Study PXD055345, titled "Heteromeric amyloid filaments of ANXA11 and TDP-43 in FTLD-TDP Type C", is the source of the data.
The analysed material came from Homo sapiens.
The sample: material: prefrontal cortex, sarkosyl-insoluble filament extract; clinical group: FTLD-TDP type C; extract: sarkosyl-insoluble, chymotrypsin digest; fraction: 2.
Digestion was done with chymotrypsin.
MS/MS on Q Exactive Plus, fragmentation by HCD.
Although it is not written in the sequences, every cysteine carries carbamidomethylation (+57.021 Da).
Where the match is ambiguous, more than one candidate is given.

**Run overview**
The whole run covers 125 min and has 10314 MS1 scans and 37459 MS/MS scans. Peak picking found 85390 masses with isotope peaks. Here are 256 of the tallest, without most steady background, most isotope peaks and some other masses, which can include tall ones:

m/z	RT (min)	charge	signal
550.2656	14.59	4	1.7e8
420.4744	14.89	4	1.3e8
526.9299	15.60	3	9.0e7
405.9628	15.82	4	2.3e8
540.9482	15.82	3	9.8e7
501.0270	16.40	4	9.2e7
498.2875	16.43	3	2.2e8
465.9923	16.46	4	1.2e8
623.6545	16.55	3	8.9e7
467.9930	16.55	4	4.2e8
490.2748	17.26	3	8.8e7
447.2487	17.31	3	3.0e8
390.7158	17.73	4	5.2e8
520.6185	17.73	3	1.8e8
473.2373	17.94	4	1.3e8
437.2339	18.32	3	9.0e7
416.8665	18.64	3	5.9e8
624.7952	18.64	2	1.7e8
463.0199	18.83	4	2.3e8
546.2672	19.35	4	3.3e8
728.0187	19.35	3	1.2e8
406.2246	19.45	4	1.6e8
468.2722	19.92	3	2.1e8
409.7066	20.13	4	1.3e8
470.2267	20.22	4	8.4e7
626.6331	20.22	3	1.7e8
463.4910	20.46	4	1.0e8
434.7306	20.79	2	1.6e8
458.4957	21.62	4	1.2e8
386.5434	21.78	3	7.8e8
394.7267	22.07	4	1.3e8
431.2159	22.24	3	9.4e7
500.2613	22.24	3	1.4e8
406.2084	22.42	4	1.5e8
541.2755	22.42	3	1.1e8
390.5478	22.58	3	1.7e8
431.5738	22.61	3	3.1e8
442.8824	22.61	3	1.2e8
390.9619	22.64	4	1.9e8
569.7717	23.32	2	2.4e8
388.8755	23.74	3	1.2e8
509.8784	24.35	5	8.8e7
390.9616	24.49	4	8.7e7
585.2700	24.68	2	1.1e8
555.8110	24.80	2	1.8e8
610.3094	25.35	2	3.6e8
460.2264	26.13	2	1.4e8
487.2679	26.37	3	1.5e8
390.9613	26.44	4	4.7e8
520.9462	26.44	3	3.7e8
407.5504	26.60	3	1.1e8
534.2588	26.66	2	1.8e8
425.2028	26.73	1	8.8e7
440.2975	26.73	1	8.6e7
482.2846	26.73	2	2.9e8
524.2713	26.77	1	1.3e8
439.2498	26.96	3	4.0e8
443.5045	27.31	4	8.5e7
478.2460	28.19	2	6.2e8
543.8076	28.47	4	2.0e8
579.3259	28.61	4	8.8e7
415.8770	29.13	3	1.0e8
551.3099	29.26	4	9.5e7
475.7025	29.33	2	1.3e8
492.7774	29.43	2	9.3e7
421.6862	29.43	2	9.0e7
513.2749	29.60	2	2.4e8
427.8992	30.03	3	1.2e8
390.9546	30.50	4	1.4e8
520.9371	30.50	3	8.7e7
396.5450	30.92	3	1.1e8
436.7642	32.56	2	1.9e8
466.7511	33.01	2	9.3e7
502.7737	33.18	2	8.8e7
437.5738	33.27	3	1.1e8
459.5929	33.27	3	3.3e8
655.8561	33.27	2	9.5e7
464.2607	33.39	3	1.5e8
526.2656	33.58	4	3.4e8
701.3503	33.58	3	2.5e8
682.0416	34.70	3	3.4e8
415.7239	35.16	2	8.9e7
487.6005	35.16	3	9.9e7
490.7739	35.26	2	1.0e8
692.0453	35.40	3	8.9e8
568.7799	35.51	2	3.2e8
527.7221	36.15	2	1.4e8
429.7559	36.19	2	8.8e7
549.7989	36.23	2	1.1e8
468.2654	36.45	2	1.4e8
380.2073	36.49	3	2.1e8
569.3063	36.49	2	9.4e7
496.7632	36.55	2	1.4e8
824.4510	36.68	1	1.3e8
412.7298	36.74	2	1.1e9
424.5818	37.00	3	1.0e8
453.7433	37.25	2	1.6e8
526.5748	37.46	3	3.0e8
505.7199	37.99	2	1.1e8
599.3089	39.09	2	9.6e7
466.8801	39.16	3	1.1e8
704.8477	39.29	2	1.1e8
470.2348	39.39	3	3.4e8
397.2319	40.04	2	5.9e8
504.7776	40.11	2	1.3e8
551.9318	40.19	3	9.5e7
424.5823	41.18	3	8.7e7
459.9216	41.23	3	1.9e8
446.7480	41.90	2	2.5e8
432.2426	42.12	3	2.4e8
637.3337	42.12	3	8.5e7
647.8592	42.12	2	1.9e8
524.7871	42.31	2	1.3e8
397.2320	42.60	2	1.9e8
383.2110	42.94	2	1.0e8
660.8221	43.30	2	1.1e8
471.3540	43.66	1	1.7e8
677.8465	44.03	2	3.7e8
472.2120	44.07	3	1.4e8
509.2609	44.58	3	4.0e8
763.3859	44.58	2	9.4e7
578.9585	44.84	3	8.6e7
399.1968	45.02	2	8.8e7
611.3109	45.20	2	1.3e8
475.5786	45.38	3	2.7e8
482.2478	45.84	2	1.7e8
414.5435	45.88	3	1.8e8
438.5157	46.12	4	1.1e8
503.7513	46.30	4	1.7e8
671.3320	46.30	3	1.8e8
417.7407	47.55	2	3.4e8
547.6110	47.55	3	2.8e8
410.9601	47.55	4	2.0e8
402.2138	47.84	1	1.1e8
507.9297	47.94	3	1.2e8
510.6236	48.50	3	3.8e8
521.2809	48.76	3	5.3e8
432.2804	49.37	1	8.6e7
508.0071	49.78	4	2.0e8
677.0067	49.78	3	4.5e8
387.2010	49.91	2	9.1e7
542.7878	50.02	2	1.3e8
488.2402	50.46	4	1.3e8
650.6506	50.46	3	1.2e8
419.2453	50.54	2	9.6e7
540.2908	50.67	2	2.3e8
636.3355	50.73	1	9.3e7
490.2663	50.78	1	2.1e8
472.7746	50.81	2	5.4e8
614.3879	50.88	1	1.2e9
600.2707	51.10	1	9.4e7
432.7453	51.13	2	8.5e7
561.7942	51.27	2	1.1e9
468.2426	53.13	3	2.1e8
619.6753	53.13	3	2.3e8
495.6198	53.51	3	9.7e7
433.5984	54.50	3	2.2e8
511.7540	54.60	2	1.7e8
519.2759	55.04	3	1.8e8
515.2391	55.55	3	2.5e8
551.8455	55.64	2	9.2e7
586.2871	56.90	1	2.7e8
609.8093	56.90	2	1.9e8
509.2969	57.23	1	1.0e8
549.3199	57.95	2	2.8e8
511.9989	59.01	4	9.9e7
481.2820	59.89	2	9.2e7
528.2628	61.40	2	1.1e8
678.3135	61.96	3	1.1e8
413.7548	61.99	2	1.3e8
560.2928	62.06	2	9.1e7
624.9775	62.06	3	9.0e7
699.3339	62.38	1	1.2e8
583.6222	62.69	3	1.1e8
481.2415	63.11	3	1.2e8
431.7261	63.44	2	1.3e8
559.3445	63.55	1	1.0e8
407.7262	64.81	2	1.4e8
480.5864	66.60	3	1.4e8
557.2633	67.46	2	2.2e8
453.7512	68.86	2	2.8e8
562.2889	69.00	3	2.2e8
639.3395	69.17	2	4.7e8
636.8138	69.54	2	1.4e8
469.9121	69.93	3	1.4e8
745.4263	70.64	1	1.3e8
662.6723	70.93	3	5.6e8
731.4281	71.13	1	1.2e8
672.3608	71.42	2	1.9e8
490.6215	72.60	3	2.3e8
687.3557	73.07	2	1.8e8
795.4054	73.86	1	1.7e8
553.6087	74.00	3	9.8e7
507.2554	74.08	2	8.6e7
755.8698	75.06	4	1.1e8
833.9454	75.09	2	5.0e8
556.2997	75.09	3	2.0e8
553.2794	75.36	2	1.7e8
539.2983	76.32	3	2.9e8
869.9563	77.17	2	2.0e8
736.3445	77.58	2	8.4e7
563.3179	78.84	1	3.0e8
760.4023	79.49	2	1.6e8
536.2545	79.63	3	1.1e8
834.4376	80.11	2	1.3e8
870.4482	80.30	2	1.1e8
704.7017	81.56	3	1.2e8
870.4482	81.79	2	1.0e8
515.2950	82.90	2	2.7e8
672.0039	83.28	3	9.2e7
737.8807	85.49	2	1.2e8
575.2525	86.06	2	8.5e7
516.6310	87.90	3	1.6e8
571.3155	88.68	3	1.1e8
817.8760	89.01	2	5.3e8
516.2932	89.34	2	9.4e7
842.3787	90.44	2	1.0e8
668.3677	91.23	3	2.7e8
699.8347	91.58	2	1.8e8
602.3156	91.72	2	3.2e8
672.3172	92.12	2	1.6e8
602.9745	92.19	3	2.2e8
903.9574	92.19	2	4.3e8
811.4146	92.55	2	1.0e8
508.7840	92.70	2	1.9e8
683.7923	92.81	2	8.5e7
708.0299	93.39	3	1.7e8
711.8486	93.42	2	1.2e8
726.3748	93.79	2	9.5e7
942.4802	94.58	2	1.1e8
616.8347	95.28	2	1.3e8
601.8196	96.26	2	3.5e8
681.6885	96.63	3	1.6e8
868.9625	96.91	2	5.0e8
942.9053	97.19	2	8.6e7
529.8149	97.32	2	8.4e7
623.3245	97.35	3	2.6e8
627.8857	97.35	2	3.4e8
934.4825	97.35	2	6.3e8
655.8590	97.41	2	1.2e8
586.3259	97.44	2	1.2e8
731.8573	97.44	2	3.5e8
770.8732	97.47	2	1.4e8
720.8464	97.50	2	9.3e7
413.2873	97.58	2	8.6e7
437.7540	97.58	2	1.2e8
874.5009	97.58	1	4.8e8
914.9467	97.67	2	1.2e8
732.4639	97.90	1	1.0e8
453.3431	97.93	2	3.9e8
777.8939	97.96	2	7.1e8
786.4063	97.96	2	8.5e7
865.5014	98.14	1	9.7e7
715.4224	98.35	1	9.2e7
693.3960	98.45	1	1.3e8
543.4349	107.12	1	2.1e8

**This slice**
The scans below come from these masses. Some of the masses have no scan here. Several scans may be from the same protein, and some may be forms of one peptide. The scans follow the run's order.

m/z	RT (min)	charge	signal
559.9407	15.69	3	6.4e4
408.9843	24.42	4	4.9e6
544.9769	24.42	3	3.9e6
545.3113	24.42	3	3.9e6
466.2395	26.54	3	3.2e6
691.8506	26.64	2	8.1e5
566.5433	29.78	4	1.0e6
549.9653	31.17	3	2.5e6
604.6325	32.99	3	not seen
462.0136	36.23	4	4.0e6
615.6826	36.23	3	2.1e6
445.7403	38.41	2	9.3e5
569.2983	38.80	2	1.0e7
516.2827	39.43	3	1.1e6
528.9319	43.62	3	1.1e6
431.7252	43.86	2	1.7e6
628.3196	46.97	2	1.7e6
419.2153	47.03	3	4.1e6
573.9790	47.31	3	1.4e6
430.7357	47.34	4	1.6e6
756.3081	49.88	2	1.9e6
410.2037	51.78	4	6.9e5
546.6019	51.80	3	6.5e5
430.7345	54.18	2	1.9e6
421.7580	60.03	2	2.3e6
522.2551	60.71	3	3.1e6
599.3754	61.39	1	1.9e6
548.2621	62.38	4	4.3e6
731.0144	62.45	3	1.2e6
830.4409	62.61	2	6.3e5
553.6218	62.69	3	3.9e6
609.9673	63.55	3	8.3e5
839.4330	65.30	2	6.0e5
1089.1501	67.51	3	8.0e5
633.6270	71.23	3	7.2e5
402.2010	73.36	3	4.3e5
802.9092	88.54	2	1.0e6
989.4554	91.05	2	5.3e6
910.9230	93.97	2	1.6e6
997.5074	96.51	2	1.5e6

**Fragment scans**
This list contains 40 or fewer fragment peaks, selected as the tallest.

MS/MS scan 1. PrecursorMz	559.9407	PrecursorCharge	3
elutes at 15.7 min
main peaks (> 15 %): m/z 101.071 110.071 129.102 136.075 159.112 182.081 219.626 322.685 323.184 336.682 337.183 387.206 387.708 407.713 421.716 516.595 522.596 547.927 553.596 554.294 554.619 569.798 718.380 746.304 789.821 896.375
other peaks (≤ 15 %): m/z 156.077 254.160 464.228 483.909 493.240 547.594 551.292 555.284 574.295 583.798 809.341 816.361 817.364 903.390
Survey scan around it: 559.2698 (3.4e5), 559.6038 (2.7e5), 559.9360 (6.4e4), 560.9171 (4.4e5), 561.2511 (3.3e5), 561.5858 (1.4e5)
Interpretation: RPSPPHTSPAHQGGSY via the M+2 peak - 85%
From: Protein TANC2 (TANC2, Q9HCD6)
Peaks accounted for:
ion	m/z
immonium Q	101.071
immonium H	110.071
immonium Y	136.075
y1	182.081
b4^2	219.626
b2	254.160
b3-H2O	323.184
b6^2	336.682
b6^2 iso1	337.183
b7^2	387.206
b7^2 iso1	387.708
b8-H2O^2	421.716
prec-NH3^3	553.596
b11-H2O^2	574.295
y8	816.361
y8 iso1	817.364
y9	903.390

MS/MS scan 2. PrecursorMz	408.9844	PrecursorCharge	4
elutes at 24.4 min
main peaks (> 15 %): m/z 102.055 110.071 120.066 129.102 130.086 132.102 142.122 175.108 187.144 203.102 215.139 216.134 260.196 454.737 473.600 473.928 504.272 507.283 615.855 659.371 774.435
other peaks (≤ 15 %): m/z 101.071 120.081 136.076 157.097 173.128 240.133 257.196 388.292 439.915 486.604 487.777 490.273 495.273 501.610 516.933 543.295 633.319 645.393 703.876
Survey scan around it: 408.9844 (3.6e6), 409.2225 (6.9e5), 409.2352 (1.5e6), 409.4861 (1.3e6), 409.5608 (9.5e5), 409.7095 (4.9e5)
Interpretation: ITTSKQSLEEQKKL - 99%
From: Structural maintenance of chromosomes protein 1A (SMC1A, Q14683)
Peaks accounted for:
ion	m/z
immonium Q	101.071
immonium E	102.055
y1	132.102
a2	187.144
b2	215.139
y2	260.196
y3	388.292
y11^3	439.915
y12^3	473.600
y8^2	487.777
y13^3	507.283
y9-NH3^2	543.295
y10^2	615.855
y5	645.393
b6	659.371
y6	774.435

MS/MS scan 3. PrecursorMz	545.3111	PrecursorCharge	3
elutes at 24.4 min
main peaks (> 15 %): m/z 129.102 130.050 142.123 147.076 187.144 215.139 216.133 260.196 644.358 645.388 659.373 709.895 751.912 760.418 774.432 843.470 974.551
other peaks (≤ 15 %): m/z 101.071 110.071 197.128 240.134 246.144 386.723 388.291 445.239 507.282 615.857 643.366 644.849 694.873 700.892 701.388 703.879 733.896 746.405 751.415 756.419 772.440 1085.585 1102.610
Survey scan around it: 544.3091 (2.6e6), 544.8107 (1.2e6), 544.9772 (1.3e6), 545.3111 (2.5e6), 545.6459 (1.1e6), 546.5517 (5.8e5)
Interpretation: ITTSKQSLEEQKKL via the M+1 peak - 99%
From: Structural maintenance of chromosomes protein 1A (SMC1A, Q14683)
Peaks accounted for:
ion	m/z
immonium Q	101.071
a2	187.144
b2-H2O	197.128
b2	215.139
internal SK	216.133
y2	260.196
y3	388.291
internal TSKQ	445.239
y13^3	507.282
y10^2	615.857
y5	645.388
b6	659.373
y12-H2O^2	700.892
y12-NH3^2	701.388
y12^2	709.895
b7	746.405
b13^2	751.415
y13-NH3^2	751.912
y6-H2O	756.419
y13^2	760.418
y6	774.432
y8	974.551
y9-NH3	1085.585
y9	1102.610

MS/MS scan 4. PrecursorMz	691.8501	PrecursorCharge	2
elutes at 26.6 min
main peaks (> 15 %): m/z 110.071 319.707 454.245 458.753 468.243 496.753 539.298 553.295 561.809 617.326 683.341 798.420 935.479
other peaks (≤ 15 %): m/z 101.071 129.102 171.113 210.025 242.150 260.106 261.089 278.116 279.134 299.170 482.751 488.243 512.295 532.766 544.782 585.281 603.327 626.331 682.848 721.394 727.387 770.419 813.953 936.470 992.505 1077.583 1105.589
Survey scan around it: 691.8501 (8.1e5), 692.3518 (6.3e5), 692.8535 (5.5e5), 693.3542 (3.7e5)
Interpretation: RQVQSQAHGLQM - 99%
From: Structural maintenance of chromosomes protein 1A (SMC1A, Q14683)
Peaks accounted for:
ion	m/z
immonium Q	101.071
immonium H	110.071
internal GL	171.113
internal LQ	242.150
y2-H2O	260.106
y2-NH3	261.089
y2	278.116
internal GLQ	299.170
b8^2	468.243
b9-NH3^2	488.243
b9^2	496.753
b4	512.295
b10-NH3^2	544.782
b10^2	553.295
y5	585.281
b11^2	617.326
prec-H2O^2	682.848
prec-NH3^2	683.341
b6	727.387
b7	798.420
b8	935.479
b9	992.505
a10	1077.583
b10	1105.589

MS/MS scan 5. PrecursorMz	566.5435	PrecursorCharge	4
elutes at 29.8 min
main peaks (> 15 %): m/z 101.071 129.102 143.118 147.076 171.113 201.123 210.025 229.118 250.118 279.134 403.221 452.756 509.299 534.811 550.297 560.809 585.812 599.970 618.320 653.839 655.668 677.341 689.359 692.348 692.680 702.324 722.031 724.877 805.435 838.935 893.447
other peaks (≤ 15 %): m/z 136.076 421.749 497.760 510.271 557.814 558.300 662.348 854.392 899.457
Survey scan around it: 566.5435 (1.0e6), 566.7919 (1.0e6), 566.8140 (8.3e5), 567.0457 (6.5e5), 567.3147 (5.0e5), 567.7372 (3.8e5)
Interpretation: VAQCKDLAAADVKKQRSDPY - 99%
From: Synaptotagmin-like protein 2 (SYTL2, Q9HCH5)
Peaks accounted for:
ion	m/z
immonium Q	101.071
immonium Y	136.076
a2	143.118
b2	171.113
internal DL-CO	201.123
internal DL	229.118
y2	279.134
y9^2	560.809
y10^2	618.320
y11^2	653.839
y17^3	655.668
b18^3	662.348
b13-NH3^2	677.341
y12^2	689.359
b6	702.324
y19^3	722.031
y13^2	724.877
y15^2	838.935
y7	893.447

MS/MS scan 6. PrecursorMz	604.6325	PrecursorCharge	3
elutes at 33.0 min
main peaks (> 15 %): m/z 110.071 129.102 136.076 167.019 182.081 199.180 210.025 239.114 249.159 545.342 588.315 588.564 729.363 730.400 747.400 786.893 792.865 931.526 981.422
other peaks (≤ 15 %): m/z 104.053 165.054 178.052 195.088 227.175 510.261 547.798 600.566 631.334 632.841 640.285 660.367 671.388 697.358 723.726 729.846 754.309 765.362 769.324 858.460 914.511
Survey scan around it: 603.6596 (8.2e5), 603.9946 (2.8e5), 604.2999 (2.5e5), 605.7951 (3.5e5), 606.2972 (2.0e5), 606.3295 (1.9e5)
Interpretation: THGADVNMADKQGRTPL via the M+1 peak - 60%
From: Protein TANC2 (TANC2, Q9HCD6), if the peptide is right
Peaks accounted for:
ion	m/z
immonium M	104.053
immonium H	110.071
b2	239.114
y6	671.388
y15^2	786.893
y8	914.511

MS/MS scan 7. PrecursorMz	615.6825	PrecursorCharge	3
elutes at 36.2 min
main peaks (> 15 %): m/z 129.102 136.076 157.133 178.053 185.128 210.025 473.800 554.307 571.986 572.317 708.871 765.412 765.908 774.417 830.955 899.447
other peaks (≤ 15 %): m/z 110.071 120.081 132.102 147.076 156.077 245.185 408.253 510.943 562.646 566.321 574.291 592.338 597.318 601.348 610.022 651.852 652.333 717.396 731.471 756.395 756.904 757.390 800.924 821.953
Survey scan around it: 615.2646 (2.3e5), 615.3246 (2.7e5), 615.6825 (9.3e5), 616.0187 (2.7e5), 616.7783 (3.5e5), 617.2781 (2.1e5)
Interpretation: AILNKEDDSKEKTKIL - 90%
From: Elongation factor G, mitochondrial (GFM1, Q96RP9)
Peaks accounted for:
ion	m/z
y1	132.102
a2	157.133
b2	185.128
y2	245.185
y8^2	473.800
y14^3	554.307
y12^2	717.396
y6	731.471
y13-H2O^2	765.412
y13-NH3^2	765.908
y13^2	774.417
b14^2	800.924
y14-H2O^2	821.953
y14^2	830.955
b8	899.447

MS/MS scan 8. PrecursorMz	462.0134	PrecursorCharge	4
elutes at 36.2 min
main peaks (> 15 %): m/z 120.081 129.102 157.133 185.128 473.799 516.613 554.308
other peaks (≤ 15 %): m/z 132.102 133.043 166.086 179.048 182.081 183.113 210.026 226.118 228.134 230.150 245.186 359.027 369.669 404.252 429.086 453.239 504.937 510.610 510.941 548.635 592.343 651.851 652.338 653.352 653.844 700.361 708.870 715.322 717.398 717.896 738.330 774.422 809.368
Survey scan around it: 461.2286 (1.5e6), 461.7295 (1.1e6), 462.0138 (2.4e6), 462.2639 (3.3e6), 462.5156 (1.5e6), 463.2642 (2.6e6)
The same neutral mass as scan 7, in a different charge state and at about the same time. Recurring here: scan 7's b2, y1, y2, y8^2, y12^2, y13^2 and y14^3.
Interpretation: AILNKEDDSKEKTKIL - 90%
From: Elongation factor G, mitochondrial (GFM1, Q96RP9)
Peaks accounted for:
ion	m/z
y1	132.102
a2	157.133
b2	185.128
internal LN	228.134
internal KT	230.150
y2	245.186
y8^2	473.799
y13^3	516.613
y14^3	554.308
y11^2	653.352
y12^2	717.398
y12^2 iso1	717.896
y13^2	774.422

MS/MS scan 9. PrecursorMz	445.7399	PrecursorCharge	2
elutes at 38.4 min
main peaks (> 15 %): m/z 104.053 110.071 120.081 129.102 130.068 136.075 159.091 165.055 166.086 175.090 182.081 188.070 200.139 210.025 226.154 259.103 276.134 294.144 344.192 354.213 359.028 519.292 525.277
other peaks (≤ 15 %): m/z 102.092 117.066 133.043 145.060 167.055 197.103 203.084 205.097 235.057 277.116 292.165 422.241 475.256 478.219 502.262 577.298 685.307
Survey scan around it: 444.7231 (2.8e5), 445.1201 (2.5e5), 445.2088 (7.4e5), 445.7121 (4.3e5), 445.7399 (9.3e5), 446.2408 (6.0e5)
Interpretation: GSNIPKQF - 99%
From: Elongation factor G, mitochondrial (GFM1, Q96RP9)
Peaks accounted for:
ion	m/z
a2	117.066
immonium F	120.081
b2	145.060
y1	166.086
b3	259.103
y2-H2O	276.134
y2-NH3	277.116
y2	294.144
internal PKQ	354.213
y3	422.241
y4-NH3	502.262
y4	519.292

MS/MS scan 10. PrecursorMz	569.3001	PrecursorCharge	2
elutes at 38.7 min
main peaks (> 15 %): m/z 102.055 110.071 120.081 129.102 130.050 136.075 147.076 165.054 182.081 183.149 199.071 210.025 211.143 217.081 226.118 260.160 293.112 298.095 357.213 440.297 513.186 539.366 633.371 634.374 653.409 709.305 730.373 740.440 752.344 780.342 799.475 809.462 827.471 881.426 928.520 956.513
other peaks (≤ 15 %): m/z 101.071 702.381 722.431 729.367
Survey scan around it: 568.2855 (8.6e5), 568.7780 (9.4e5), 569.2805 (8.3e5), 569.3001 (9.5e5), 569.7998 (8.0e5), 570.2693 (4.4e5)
Interpretation: ARVIVGGSSEY - 99%
From: Structural maintenance of chromosomes protein 1A (SMC1A, Q14683)
Peaks accounted for:
ion	m/z
immonium E	102.055
immonium Y	136.075
y1	182.081
y2-H2O	293.112
b4	440.297
b5	539.366
b7	653.409
b8-H2O	722.431
b8	740.440
a9	799.475
b9-H2O	809.462
b9	827.471
a10	928.520
b10	956.513

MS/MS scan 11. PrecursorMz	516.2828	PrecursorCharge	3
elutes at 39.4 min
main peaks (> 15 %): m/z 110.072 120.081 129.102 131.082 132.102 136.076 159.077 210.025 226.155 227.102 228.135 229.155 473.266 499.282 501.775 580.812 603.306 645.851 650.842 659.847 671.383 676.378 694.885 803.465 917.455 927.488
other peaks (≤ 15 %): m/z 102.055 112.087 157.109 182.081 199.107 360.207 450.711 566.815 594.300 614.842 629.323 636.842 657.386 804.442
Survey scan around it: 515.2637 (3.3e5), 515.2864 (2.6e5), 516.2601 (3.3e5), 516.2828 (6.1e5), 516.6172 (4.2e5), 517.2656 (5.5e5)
Interpretation: ASPKHVDANRELPL - 90%
From: Protein TANC2 (TANC2, Q9HCD6)
Peaks accounted for:
ion	m/z
immonium E	102.055
immonium H	110.072
immonium R-NH3	112.087
a2	131.082
y1	132.102
b2	159.077
a3	228.135
y2	229.155
b11-H2O^2	594.300
b11^2	603.306
b12-H2O^2	650.842
b12^2	659.847
y12^2	694.885
y8	927.488

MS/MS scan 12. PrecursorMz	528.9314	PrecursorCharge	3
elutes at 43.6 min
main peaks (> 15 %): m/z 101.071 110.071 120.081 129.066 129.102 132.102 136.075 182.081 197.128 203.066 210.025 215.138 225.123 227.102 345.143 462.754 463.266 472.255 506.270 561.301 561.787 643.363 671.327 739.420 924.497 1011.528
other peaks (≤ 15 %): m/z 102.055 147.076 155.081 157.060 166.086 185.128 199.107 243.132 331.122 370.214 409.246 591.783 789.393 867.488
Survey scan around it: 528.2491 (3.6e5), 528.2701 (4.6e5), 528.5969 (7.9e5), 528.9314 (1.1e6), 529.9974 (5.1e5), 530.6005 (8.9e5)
Interpretation: EISDQSGGAGGLRSHL via the M+1 peak - 90%
From: Transmembrane emp24 domain-containing protein 10 (TMED10, P49755)
Peaks accounted for:
ion	m/z
immonium Q	101.071
a1	102.055
immonium H	110.071
internal GA	129.066
y1	132.102
internal SD	203.066
a2	215.138
b2-H2O	225.123
b2	243.132
internal SDQ	331.122
y7^2	370.214
y10^2	462.754
y11^2	506.270
y12-NH3^2	561.787
y14^2	671.327
y7	739.420
y10	924.497
y11	1011.528

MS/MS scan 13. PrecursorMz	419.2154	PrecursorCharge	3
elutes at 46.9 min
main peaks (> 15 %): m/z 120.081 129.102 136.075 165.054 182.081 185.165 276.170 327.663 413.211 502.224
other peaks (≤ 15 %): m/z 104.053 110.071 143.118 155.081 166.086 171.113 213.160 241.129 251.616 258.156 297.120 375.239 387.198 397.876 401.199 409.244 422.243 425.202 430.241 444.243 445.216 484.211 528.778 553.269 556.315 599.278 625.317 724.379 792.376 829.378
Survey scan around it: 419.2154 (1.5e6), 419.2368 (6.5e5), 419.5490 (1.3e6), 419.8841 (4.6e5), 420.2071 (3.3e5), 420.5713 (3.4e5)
Interpretation: TREDPTFKVY - 99%
From: Elongation factor G, mitochondrial (GFM1, Q96RP9)
Peaks accounted for:
ion	m/z
immonium F	120.081
immonium Y	136.075
y1	182.081
b2-NH3	241.129
b4^2	251.616
b2	258.156
internal FK	276.170
internal FKV	375.239
b3	387.198
y3	409.244
prec-H2O^3	413.211
b4-H2O	484.211
b4	502.224
b9-H2O^2	528.778
y4	556.315
b5	599.278
b7-H2O	829.378

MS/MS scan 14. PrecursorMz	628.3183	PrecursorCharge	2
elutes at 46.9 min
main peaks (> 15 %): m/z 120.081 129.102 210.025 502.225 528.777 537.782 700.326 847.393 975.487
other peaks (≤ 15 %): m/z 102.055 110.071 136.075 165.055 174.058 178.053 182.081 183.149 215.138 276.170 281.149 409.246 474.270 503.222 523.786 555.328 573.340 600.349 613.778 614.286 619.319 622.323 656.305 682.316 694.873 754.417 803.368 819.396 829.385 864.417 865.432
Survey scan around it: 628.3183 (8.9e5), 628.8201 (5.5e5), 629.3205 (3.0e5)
Same neutral mass as scan 13, at another charge and at about the same time. Recurring here: that scan's b4, y1 and y3.
Interpretation: TREDPTFKVY - 99%
From: Elongation factor G, mitochondrial (GFM1, Q96RP9)
Peaks accounted for:
ion	m/z
immonium E	102.055
immonium F	120.081
immonium Y	136.075
y1	182.081
internal FK	276.170
y2	281.149
y3	409.246
internal PTFK	474.270
b4	502.225
b9-H2O^2	528.777
b9^2	537.782
internal PTFKV	573.340
prec-H2O^2	619.319
b6-H2O	682.316
b6	700.326
y6	754.417
a7	819.396
b7-H2O	829.385
b7	847.393
b8	975.487

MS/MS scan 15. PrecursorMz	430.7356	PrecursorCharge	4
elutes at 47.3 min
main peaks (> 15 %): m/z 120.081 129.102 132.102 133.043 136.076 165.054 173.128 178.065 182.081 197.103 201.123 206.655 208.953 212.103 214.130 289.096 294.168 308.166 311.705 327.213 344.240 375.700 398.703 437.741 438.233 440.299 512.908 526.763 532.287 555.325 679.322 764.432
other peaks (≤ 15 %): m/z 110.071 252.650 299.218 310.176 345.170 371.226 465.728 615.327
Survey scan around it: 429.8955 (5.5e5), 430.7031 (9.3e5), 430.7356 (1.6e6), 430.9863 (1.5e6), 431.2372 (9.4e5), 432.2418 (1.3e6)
Interpretation: GRLIDLCQPTQKKY - 99%
From: Structural maintenance of chromosomes protein 1A (SMC1A, Q14683)
Peaks accounted for:
ion	m/z
immonium C(cam)	133.043
immonium Y	136.076
y1	182.081
b2-NH3	197.103
b2	214.130
a3	299.218
y2	310.176
b3	327.213
y7-H2O^2	437.741
y7-NH3^2	438.233
b4	440.299
y8^2	526.763
b5	555.325
y6	764.432

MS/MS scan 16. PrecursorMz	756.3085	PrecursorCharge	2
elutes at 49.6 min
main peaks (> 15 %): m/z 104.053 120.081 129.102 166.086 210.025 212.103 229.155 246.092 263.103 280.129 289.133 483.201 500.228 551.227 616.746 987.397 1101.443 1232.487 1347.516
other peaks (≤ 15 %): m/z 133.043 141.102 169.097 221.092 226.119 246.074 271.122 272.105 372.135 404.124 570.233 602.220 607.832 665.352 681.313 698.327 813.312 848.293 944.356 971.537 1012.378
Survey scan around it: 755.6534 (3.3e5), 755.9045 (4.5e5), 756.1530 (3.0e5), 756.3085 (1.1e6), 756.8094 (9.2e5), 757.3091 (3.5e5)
Interpretation: KCPNPTCENMNF - 99%
From: RNA-binding protein FUS (FUS, P35637)
Peaks accounted for:
ion	m/z
immonium M	104.053
immonium F	120.081
immonium C(cam)	133.043
y1	166.086
internal PN	212.103
internal NM	246.092
y2-NH3	263.103
b2-H2O	271.122
b2-NH3	272.105
y2	280.129
b2	289.133
internal CPN	372.135
internal CEN	404.124
b4-NH3	483.201
b4	500.228
b9^2	551.227
internal PNPTC	570.233
internal PTCEN	602.220
b10^2	616.746
b6	698.327
b8	987.397
y8	1012.378
b9	1101.443
b10	1232.487

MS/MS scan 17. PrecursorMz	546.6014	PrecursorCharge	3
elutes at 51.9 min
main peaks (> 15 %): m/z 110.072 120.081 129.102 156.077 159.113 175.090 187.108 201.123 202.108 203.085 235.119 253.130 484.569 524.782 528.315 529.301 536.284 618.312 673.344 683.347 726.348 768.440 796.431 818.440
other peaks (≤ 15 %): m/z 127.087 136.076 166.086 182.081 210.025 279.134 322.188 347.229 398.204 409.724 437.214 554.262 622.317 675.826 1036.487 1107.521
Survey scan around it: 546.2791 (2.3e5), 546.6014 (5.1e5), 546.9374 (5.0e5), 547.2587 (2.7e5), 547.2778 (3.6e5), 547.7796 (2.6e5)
Interpretation: SVTDKASFEHVDRF - 99%
From: Ras-related protein M-Ras (MRAS, O14807)
Peaks accounted for:
ion	m/z
immonium H	110.072
immonium F	120.081
a2	159.113
y1	166.086
b2	187.108
y2	322.188
y3	437.214
y12^3	484.569
y4	536.284
y9^2	554.262
y10^2	618.312
y5	673.344
y11^2	675.826
y12^2	726.348
y8	1036.487
y9	1107.521

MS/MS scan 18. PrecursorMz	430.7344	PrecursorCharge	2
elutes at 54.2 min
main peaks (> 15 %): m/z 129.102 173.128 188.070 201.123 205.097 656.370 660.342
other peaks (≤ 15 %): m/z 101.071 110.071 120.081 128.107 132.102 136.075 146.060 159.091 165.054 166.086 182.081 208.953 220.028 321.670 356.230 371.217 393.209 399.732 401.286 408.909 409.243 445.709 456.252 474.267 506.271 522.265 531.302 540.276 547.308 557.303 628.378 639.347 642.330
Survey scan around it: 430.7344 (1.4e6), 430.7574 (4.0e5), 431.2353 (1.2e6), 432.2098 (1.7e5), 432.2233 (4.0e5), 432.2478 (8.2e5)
Interpretation: TVEAVRW - 60%
Peaks accounted for:
ion	m/z
immonium W	159.091
a2	173.128
b2	201.123
y1	205.097
y5-H2O^2	321.670
internal EAVR	456.252
y4	531.302
a6	628.378
b6-NH3	639.347
y5-H2O	642.330
b6	656.370
y5	660.342

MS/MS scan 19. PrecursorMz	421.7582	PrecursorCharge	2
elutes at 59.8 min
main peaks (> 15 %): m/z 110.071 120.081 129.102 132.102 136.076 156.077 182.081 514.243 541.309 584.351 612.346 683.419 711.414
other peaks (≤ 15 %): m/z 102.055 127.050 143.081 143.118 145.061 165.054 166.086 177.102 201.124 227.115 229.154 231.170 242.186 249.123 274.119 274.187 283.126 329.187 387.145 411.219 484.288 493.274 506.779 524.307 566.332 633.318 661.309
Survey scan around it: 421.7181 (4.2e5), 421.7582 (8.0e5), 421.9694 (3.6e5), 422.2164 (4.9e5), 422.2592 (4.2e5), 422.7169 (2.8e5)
Interpretation: RVLDGAVL - 75%
From: Elongation factor G, mitochondrial (GFM1, Q96RP9), if the peptide is right
Peaks accounted for:
ion	m/z
y1	132.102
y2	231.170
b4	484.288
b5	541.309
a6	584.351
b6	612.346
a7	683.419
b7	711.414

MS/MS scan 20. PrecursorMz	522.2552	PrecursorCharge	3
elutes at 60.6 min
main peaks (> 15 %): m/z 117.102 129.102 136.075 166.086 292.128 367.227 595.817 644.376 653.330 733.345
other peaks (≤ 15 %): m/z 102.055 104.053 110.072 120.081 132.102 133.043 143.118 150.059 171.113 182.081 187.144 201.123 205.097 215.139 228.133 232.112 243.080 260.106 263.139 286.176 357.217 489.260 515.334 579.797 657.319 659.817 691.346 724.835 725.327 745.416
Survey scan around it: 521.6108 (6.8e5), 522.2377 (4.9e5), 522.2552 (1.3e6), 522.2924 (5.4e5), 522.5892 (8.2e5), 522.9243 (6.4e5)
Interpretation: VCDNVEDARRIAF - 99%
From: Structural maintenance of chromosomes protein 1A (SMC1A, Q14683)
Peaks accounted for:
ion	m/z
immonium E	102.055
immonium F	120.081
immonium C(cam)	133.043
y1	166.086
a2	232.112
b2	260.106
y6^2	367.227
y8^2	489.260
y10^2	595.817
y11^2	653.330
y12-NH3^2	724.835
y12^2	733.345

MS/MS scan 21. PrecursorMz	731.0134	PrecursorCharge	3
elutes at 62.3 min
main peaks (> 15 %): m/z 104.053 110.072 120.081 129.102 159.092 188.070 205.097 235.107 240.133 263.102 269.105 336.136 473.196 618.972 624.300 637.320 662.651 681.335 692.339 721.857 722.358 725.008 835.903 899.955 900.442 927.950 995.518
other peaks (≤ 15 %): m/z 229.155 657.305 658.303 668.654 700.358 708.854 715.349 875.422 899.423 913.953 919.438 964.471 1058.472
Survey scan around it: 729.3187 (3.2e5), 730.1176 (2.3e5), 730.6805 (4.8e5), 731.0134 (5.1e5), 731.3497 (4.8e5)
Interpretation: DFEKNQLKEDQDKVHMW via the M+1 peak - 99%
From: Structural maintenance of chromosomes protein 1A (SMC1A, Q14683)
Peaks accounted for:
ion	m/z
immonium M	104.053
immonium H	110.072
immonium F	120.081
immonium W	159.092
y1	205.097
a2	235.107
b2	263.102
internal HM	269.105
y2	336.136
y3	473.196
b10^2	624.300
y10^2	658.303
y16^3	692.339
y5	700.358
prec-NH3^3	725.008
y13^2	835.903
b7	875.422
y14^2	899.955
b15-NH3^2	919.438
b15^2	927.950
y15^2	964.471
y8	1058.472

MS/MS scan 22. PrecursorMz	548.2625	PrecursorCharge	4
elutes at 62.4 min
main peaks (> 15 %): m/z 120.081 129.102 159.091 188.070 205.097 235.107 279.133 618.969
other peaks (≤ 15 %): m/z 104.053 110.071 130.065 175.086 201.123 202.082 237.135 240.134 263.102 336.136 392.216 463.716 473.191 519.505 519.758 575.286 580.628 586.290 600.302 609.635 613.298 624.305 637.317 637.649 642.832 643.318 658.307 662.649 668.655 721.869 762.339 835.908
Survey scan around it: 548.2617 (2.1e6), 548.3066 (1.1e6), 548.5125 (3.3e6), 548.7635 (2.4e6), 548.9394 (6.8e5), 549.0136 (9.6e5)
Interpretation: DFEKNQLKEDQDKVHMW - 99%
From: Structural maintenance of chromosomes protein 1A (SMC1A, Q14683)
Peaks accounted for:
ion	m/z
immonium M	104.053
immonium H	110.071
immonium F	120.081
immonium W	159.091
y1	205.097
a2	235.107
internal VH	237.135
b2	263.102
y2	336.136
y7-NH3^2	463.716
y3	473.191
y16^4	519.505
y16^4 iso1	519.758
y14^3	600.302
b15^3	618.969
b10^2	624.305
y15^3	643.318
y10^2	658.307
b16^3	662.649
b6	762.339
y13^2	835.908

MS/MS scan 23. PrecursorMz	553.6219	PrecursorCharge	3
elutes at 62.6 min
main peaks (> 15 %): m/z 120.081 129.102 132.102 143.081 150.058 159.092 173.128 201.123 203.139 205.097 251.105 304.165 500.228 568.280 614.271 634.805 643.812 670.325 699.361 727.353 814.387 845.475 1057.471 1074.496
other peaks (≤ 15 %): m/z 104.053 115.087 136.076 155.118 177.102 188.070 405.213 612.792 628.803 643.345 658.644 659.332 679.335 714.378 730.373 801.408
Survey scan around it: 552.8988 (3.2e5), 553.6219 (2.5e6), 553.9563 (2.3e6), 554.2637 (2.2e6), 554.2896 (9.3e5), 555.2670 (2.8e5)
Interpretation: RPMDNLSGGEKTVAAL - 99%
From: Structural maintenance of chromosomes protein 1A (SMC1A, Q14683)
Peaks accounted for:
ion	m/z
immonium M	104.053
internal AA-CO	115.087
y1	132.102
internal AA	143.081
internal LS-CO	173.128
internal LS	201.123
y2	203.139
b4	500.228
b5	614.271
b12-H2O^2	634.805
b12^2	643.812
a6	699.361
b6	727.353
b7	814.387
y9	845.475
b10	1057.471

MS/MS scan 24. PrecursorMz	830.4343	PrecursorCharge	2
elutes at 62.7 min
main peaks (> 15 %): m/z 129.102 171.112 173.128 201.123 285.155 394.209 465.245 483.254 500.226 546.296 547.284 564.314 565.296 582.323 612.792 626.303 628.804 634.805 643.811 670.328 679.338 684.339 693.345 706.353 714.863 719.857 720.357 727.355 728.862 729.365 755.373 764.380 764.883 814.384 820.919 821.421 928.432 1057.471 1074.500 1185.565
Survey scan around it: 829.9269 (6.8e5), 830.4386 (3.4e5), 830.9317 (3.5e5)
Interpretation: RPMDNLSGGEKTVAAL via the M+1 peak - 99%
From: Structural maintenance of chromosomes protein 1A (SMC1A, Q14683)
Peaks accounted for:
ion	m/z
internal VA	171.112
internal LS-CO	173.128
internal LS	201.123
b4	500.226
b12-H2O^2	634.805
b12^2	643.811
b13-H2O^2	684.339
b13^2	693.345
b14-H2O^2	719.857
b14-H2O^2 iso1	720.357
b6	727.355
b14^2	728.862
b14^2 iso1	729.365
b15-H2O^2	755.373
b15^2	764.380
b15^2 iso1	764.883
b7	814.384
prec-H2O^2	820.919
prec-NH3^2	821.421
b9	928.432
b10	1057.471
b11	1185.565

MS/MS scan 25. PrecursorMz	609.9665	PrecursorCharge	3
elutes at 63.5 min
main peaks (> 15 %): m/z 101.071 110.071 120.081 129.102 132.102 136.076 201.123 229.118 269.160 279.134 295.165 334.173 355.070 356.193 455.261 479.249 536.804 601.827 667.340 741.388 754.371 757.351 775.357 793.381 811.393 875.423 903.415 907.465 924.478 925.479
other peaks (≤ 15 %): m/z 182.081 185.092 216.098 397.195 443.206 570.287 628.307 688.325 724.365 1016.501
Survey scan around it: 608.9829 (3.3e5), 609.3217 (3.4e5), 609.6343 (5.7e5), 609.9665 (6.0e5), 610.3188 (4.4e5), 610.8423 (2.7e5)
Interpretation: DLERSSSQLGSPDVSHL via the M+1 peak - 99%
From: Protein TANC2 (TANC2, Q9HCD6)
Peaks accounted for:
ion	m/z
immonium Q	101.071
immonium H	110.071
y1	132.102
internal SP	185.092
a2	201.123
internal SQ	216.098
b2	229.118
y2	269.160
y6^2	334.173
y3	356.193
y8-H2O^2	397.195
b8-H2O^2	443.206
y4	455.261
y5	570.287
y6	667.340
b6	688.325
y7	754.371
b7-H2O	757.351
b7	775.357
y8-H2O	793.381
y8	811.393
a8	875.423
b8	903.415
y9	924.478
y9 iso1	925.479
b9	1016.501

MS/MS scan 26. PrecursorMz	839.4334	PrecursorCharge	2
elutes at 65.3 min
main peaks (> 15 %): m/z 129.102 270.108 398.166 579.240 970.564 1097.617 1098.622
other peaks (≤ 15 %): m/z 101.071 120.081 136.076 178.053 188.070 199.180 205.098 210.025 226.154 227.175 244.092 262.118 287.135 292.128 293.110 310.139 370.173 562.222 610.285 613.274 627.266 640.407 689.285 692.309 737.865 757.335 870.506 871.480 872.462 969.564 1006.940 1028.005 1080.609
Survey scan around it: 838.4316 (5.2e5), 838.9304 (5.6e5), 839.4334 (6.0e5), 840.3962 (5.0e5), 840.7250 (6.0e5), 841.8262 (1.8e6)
Interpretation: LLGEKVTEVQPGDQY via the M+2 peak - 90%
From: Protein TANC2 (TANC2, Q9HCD6)
Peaks accounted for:
ion	m/z
immonium Q	101.071
immonium Y	136.076
a2	199.180
b2	227.175
internal PGD	270.108
y2-H2O	292.128
y2-NH3	293.110
y2	310.139
internal QPGD	398.166
y5	579.240
b6	640.407
y6-H2O	689.285
b9	969.564
b9 iso1	970.564
b10	1097.617
b10 iso1	1098.622

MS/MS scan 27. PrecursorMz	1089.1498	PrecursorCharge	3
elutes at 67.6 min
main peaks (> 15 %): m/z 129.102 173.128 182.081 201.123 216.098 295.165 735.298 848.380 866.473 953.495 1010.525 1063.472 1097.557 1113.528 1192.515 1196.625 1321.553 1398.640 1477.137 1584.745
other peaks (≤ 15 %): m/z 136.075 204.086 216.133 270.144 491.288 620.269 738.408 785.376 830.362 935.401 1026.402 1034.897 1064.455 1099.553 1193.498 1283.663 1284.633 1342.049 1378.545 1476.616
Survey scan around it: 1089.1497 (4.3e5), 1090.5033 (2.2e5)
Interpretation: SKGTMDDISQEEGSSQGEDSVSGSQRISSIY via the M+1 peak - 95%
From: Structural maintenance of chromosomes protein 1A (SMC1A, Q14683)
Peaks accounted for:
ion	m/z
immonium Y	136.075
internal IS-CO	173.128
y1	182.081
internal IS	201.123
internal SQ	216.098
b2	216.133
y2	295.165
b6	620.269
b7	735.298
y6	738.408
b8-H2O	830.362
b8	848.380
y7	866.473
y8	953.495
y9	1010.525
b20-NH3^2	1026.402
b10	1063.472
y10	1097.557
b11	1192.515
y11	1196.625
y12	1283.663
b12	1321.553
b29-NH3^2	1477.137
y15	1584.745

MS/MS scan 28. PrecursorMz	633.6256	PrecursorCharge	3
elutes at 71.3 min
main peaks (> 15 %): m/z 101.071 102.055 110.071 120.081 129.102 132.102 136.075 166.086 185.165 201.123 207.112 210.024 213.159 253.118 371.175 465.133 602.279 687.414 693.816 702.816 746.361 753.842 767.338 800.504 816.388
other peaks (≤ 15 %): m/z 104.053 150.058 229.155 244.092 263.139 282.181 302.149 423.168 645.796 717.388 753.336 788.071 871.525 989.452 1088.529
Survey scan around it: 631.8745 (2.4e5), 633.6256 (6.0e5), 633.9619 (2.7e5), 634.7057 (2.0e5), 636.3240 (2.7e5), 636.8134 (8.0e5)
Interpretation: VLQDGAHHMVDSNEISF - 99%
From: Elongation factor G, mitochondrial (GFM1, Q96RP9)
Peaks accounted for:
ion	m/z
immonium Q	101.071
immonium E	102.055
immonium M	104.053
immonium H	110.071
immonium F	120.081
y1	166.086
a2	185.165
internal IS	201.123
b2	213.159
internal QD	244.092
y2	253.118
b11^2	602.279
b12^2	645.796
b13^2	702.816
b14^2	767.338
b9	989.452
b10	1088.529

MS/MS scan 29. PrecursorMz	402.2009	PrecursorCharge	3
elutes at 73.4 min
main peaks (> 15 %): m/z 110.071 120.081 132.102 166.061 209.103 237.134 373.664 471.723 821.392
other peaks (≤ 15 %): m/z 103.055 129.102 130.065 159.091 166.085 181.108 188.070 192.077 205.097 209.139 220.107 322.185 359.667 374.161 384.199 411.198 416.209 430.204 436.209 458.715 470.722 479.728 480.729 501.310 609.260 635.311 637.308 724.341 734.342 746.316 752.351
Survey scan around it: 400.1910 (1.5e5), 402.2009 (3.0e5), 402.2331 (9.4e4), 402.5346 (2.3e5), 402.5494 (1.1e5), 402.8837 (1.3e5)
Interpretation: FVHPSFREW - 99%
From: Protein TANC2 (TANC2, Q9HCD6)
Peaks accounted for:
ion	m/z
immonium H	110.071
immonium F	120.081
immonium W	159.091
y1	205.097
internal VH-CO	209.139
internal VH	237.134
b3	384.199
y6^2	411.198
y7-H2O^2	470.722
y7^2	479.728
y4	637.308
y5	724.341
y6	821.392

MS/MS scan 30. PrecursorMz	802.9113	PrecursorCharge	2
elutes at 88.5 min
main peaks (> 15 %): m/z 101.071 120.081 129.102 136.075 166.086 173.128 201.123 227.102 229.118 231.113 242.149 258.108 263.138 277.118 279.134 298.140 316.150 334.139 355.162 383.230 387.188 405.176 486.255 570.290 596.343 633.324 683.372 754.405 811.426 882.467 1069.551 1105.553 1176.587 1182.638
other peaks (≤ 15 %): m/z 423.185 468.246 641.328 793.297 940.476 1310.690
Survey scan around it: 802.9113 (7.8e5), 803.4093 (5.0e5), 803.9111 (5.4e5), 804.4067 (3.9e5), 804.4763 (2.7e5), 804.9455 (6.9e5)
Interpretation: LDSLASKGPEALQEF - 99%
From: Transcriptional regulator QRICH1 (QRICH1, Q2TAL8)
Peaks accounted for:
ion	m/z
immonium Q	101.071
immonium F	120.081
y1	166.086
a2	201.123
internal PE	227.102
b2	229.118
internal LQ	242.149
internal QE	258.108
y2-H2O	277.118
b3-H2O	298.140
b3	316.150
internal GPEA	355.162
internal DSLA	387.188
y3-H2O	405.176
y3	423.185
b8-H2O	754.405
b11	1069.551
y10	1105.553
y11	1176.587
b12	1182.638
b13	1310.690

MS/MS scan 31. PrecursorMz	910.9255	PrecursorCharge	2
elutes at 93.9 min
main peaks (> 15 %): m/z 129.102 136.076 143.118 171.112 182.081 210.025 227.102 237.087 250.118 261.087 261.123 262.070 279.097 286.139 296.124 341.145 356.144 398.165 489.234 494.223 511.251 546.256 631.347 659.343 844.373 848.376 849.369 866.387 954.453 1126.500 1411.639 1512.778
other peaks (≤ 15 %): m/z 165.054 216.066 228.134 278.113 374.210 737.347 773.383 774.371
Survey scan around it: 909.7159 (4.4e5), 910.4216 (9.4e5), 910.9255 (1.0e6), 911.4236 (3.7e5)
Interpretation: LGPENPEEPYLDGINY via the M+1 peak - 99%
From: Structural maintenance of chromosomes protein 1A (SMC1A, Q14683)
Peaks accounted for:
ion	m/z
immonium Y	136.076
a2	143.118
b2	171.112
y1	182.081
internal PE	227.102
internal IN	228.134
internal PY	261.123
y2-H2O	278.113
y2-NH3	279.097
internal LDG	286.139
y2	296.124
internal PEN	341.145
internal PEE	356.144
internal GPEN	398.165
internal PYLD	489.234
b5-NH3	494.223
b5	511.251
internal PYLDG	546.256
internal PYLDGI	659.343
b7	737.347
b8-H2O	848.376
b8-NH3	849.369
b8	866.387
y8	954.453
b10	1126.500
b13	1411.639

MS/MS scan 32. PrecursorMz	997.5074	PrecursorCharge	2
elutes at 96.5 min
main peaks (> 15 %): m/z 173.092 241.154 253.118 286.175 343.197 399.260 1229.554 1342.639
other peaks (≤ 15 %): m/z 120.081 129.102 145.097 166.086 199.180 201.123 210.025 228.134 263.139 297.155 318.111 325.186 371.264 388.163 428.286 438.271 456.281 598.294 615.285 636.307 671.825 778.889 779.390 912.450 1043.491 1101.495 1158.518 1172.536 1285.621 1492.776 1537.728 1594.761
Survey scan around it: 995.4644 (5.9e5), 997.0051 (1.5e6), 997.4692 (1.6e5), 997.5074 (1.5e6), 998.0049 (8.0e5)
Interpretation: TAIIGPNGSGKSNLMDAISF via the M+1 peak - 90%
From: Structural maintenance of chromosomes protein 1A (SMC1A, Q14683)
Peaks accounted for:
ion	m/z
immonium F	120.081
a2	145.097
y1	166.086
b2	173.092
internal IS	201.123
internal NL	228.134
y2	253.118
b3	286.175
internal MDA	318.111
a4	371.264
b4	399.260
a5	428.286
b5-H2O	438.271
b5	456.281
b16^2	778.889
b16^2 iso1	779.390
y15	1537.728
y16	1594.761

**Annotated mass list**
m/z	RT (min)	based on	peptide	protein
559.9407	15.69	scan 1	RPSPPHTSPAHQGGSY via the M+2 peak	TANC2
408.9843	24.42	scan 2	ITTSKQSLEEQKKL	SMC1A
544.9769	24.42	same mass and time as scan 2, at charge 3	ITTSKQSLEEQKKL	SMC1A
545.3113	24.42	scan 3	ITTSKQSLEEQKKL via the M+1 peak	SMC1A
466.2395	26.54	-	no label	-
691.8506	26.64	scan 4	RQVQSQAHGLQM	SMC1A
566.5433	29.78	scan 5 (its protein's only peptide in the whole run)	VAQCKDLAAADVKKQRSDPY	SYTL2 (rests on one peptide)
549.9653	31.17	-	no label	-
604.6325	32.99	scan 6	THGADVNMADKQGRTPL via the M+1 peak (uncertain)	TANC2, if the peptide is right
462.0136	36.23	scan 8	AILNKEDDSKEKTKIL	GFM1
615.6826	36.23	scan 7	AILNKEDDSKEKTKIL	GFM1
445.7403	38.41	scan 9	GSNIPKQF	GFM1
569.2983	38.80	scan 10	ARVIVGGSSEY	SMC1A
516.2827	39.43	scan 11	ASPKHVDANRELPL	TANC2
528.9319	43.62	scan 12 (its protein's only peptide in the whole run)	EISDQSGGAGGLRSHL via the M+1 peak	TMED10 (rests on one peptide)
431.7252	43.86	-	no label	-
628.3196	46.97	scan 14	TREDPTFKVY	GFM1
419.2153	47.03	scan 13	TREDPTFKVY	GFM1
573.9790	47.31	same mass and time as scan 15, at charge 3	GRLIDLCQPTQKKY	SMC1A
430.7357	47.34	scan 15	GRLIDLCQPTQKKY	SMC1A
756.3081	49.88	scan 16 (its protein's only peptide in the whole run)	KCPNPTCENMNF	FUS (rests on one peptide)
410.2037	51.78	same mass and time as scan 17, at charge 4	SVTDKASFEHVDRF	MRAS
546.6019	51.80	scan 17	SVTDKASFEHVDRF	MRAS
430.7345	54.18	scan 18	TVEAVRW (uncertain)	-
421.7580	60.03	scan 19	RVLDGAVL (uncertain)	GFM1, if the peptide is right
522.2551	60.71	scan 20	VCDNVEDARRIAF	SMC1A
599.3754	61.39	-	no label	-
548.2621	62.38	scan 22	DFEKNQLKEDQDKVHMW	SMC1A
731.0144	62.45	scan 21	DFEKNQLKEDQDKVHMW via the M+1 peak	SMC1A
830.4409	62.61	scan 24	RPMDNLSGGEKTVAAL via the M+1 peak	SMC1A
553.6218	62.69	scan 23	RPMDNLSGGEKTVAAL	SMC1A
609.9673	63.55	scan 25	DLERSSSQLGSPDVSHL via the M+1 peak	TANC2
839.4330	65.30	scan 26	LLGEKVTEVQPGDQY via the M+2 peak	TANC2
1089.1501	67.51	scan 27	SKGTMDDISQEEGSSQGEDSVSGSQRISSIY via the M+1 peak	SMC1A
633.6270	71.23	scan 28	VLQDGAHHMVDSNEISF	GFM1
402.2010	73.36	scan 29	FVHPSFREW	TANC2
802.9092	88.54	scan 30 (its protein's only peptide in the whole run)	LDSLASKGPEALQEF	QRICH1 (rests on one peptide)
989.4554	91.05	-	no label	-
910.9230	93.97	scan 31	LGPENPEEPYLDGINY via the M+1 peak	SMC1A
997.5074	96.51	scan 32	TAIIGPNGSGKSNLMDAISF via the M+1 peak	SMC1A

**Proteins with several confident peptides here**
- Scans 1, 11, 25, 26 and 29: 5 peptides of Protein TANC2 (TANC2, Q9HCD6). These scans cover residues 97-111, 403-416, 762-770, 1499-1514 and 1734-1750 of its 1990 residues. Scan 6 may belong here too.
- Scans 2, 3, 4, 10, 15, 20, 21, 22, 23, 24, 27, 31 and 32: 10 peptides of Structural maintenance of chromosomes protein 1A (SMC1A, Q14683). These scans cover residues 28-47, 95-105, 442-455, 517-530, 618-630, 699-710, 822-838, 943-973, 1098-1113 and 1123-1138 of its 1233 residues.
- Scans 7, 8, 9, 13, 14 and 28: 4 peptides of Elongation factor G, mitochondrial (GFM1, Q96RP9). These scans cover residues 327-342, 474-483, 575-582 and 610-626 of its 751 residues. Scan 19 may belong here too.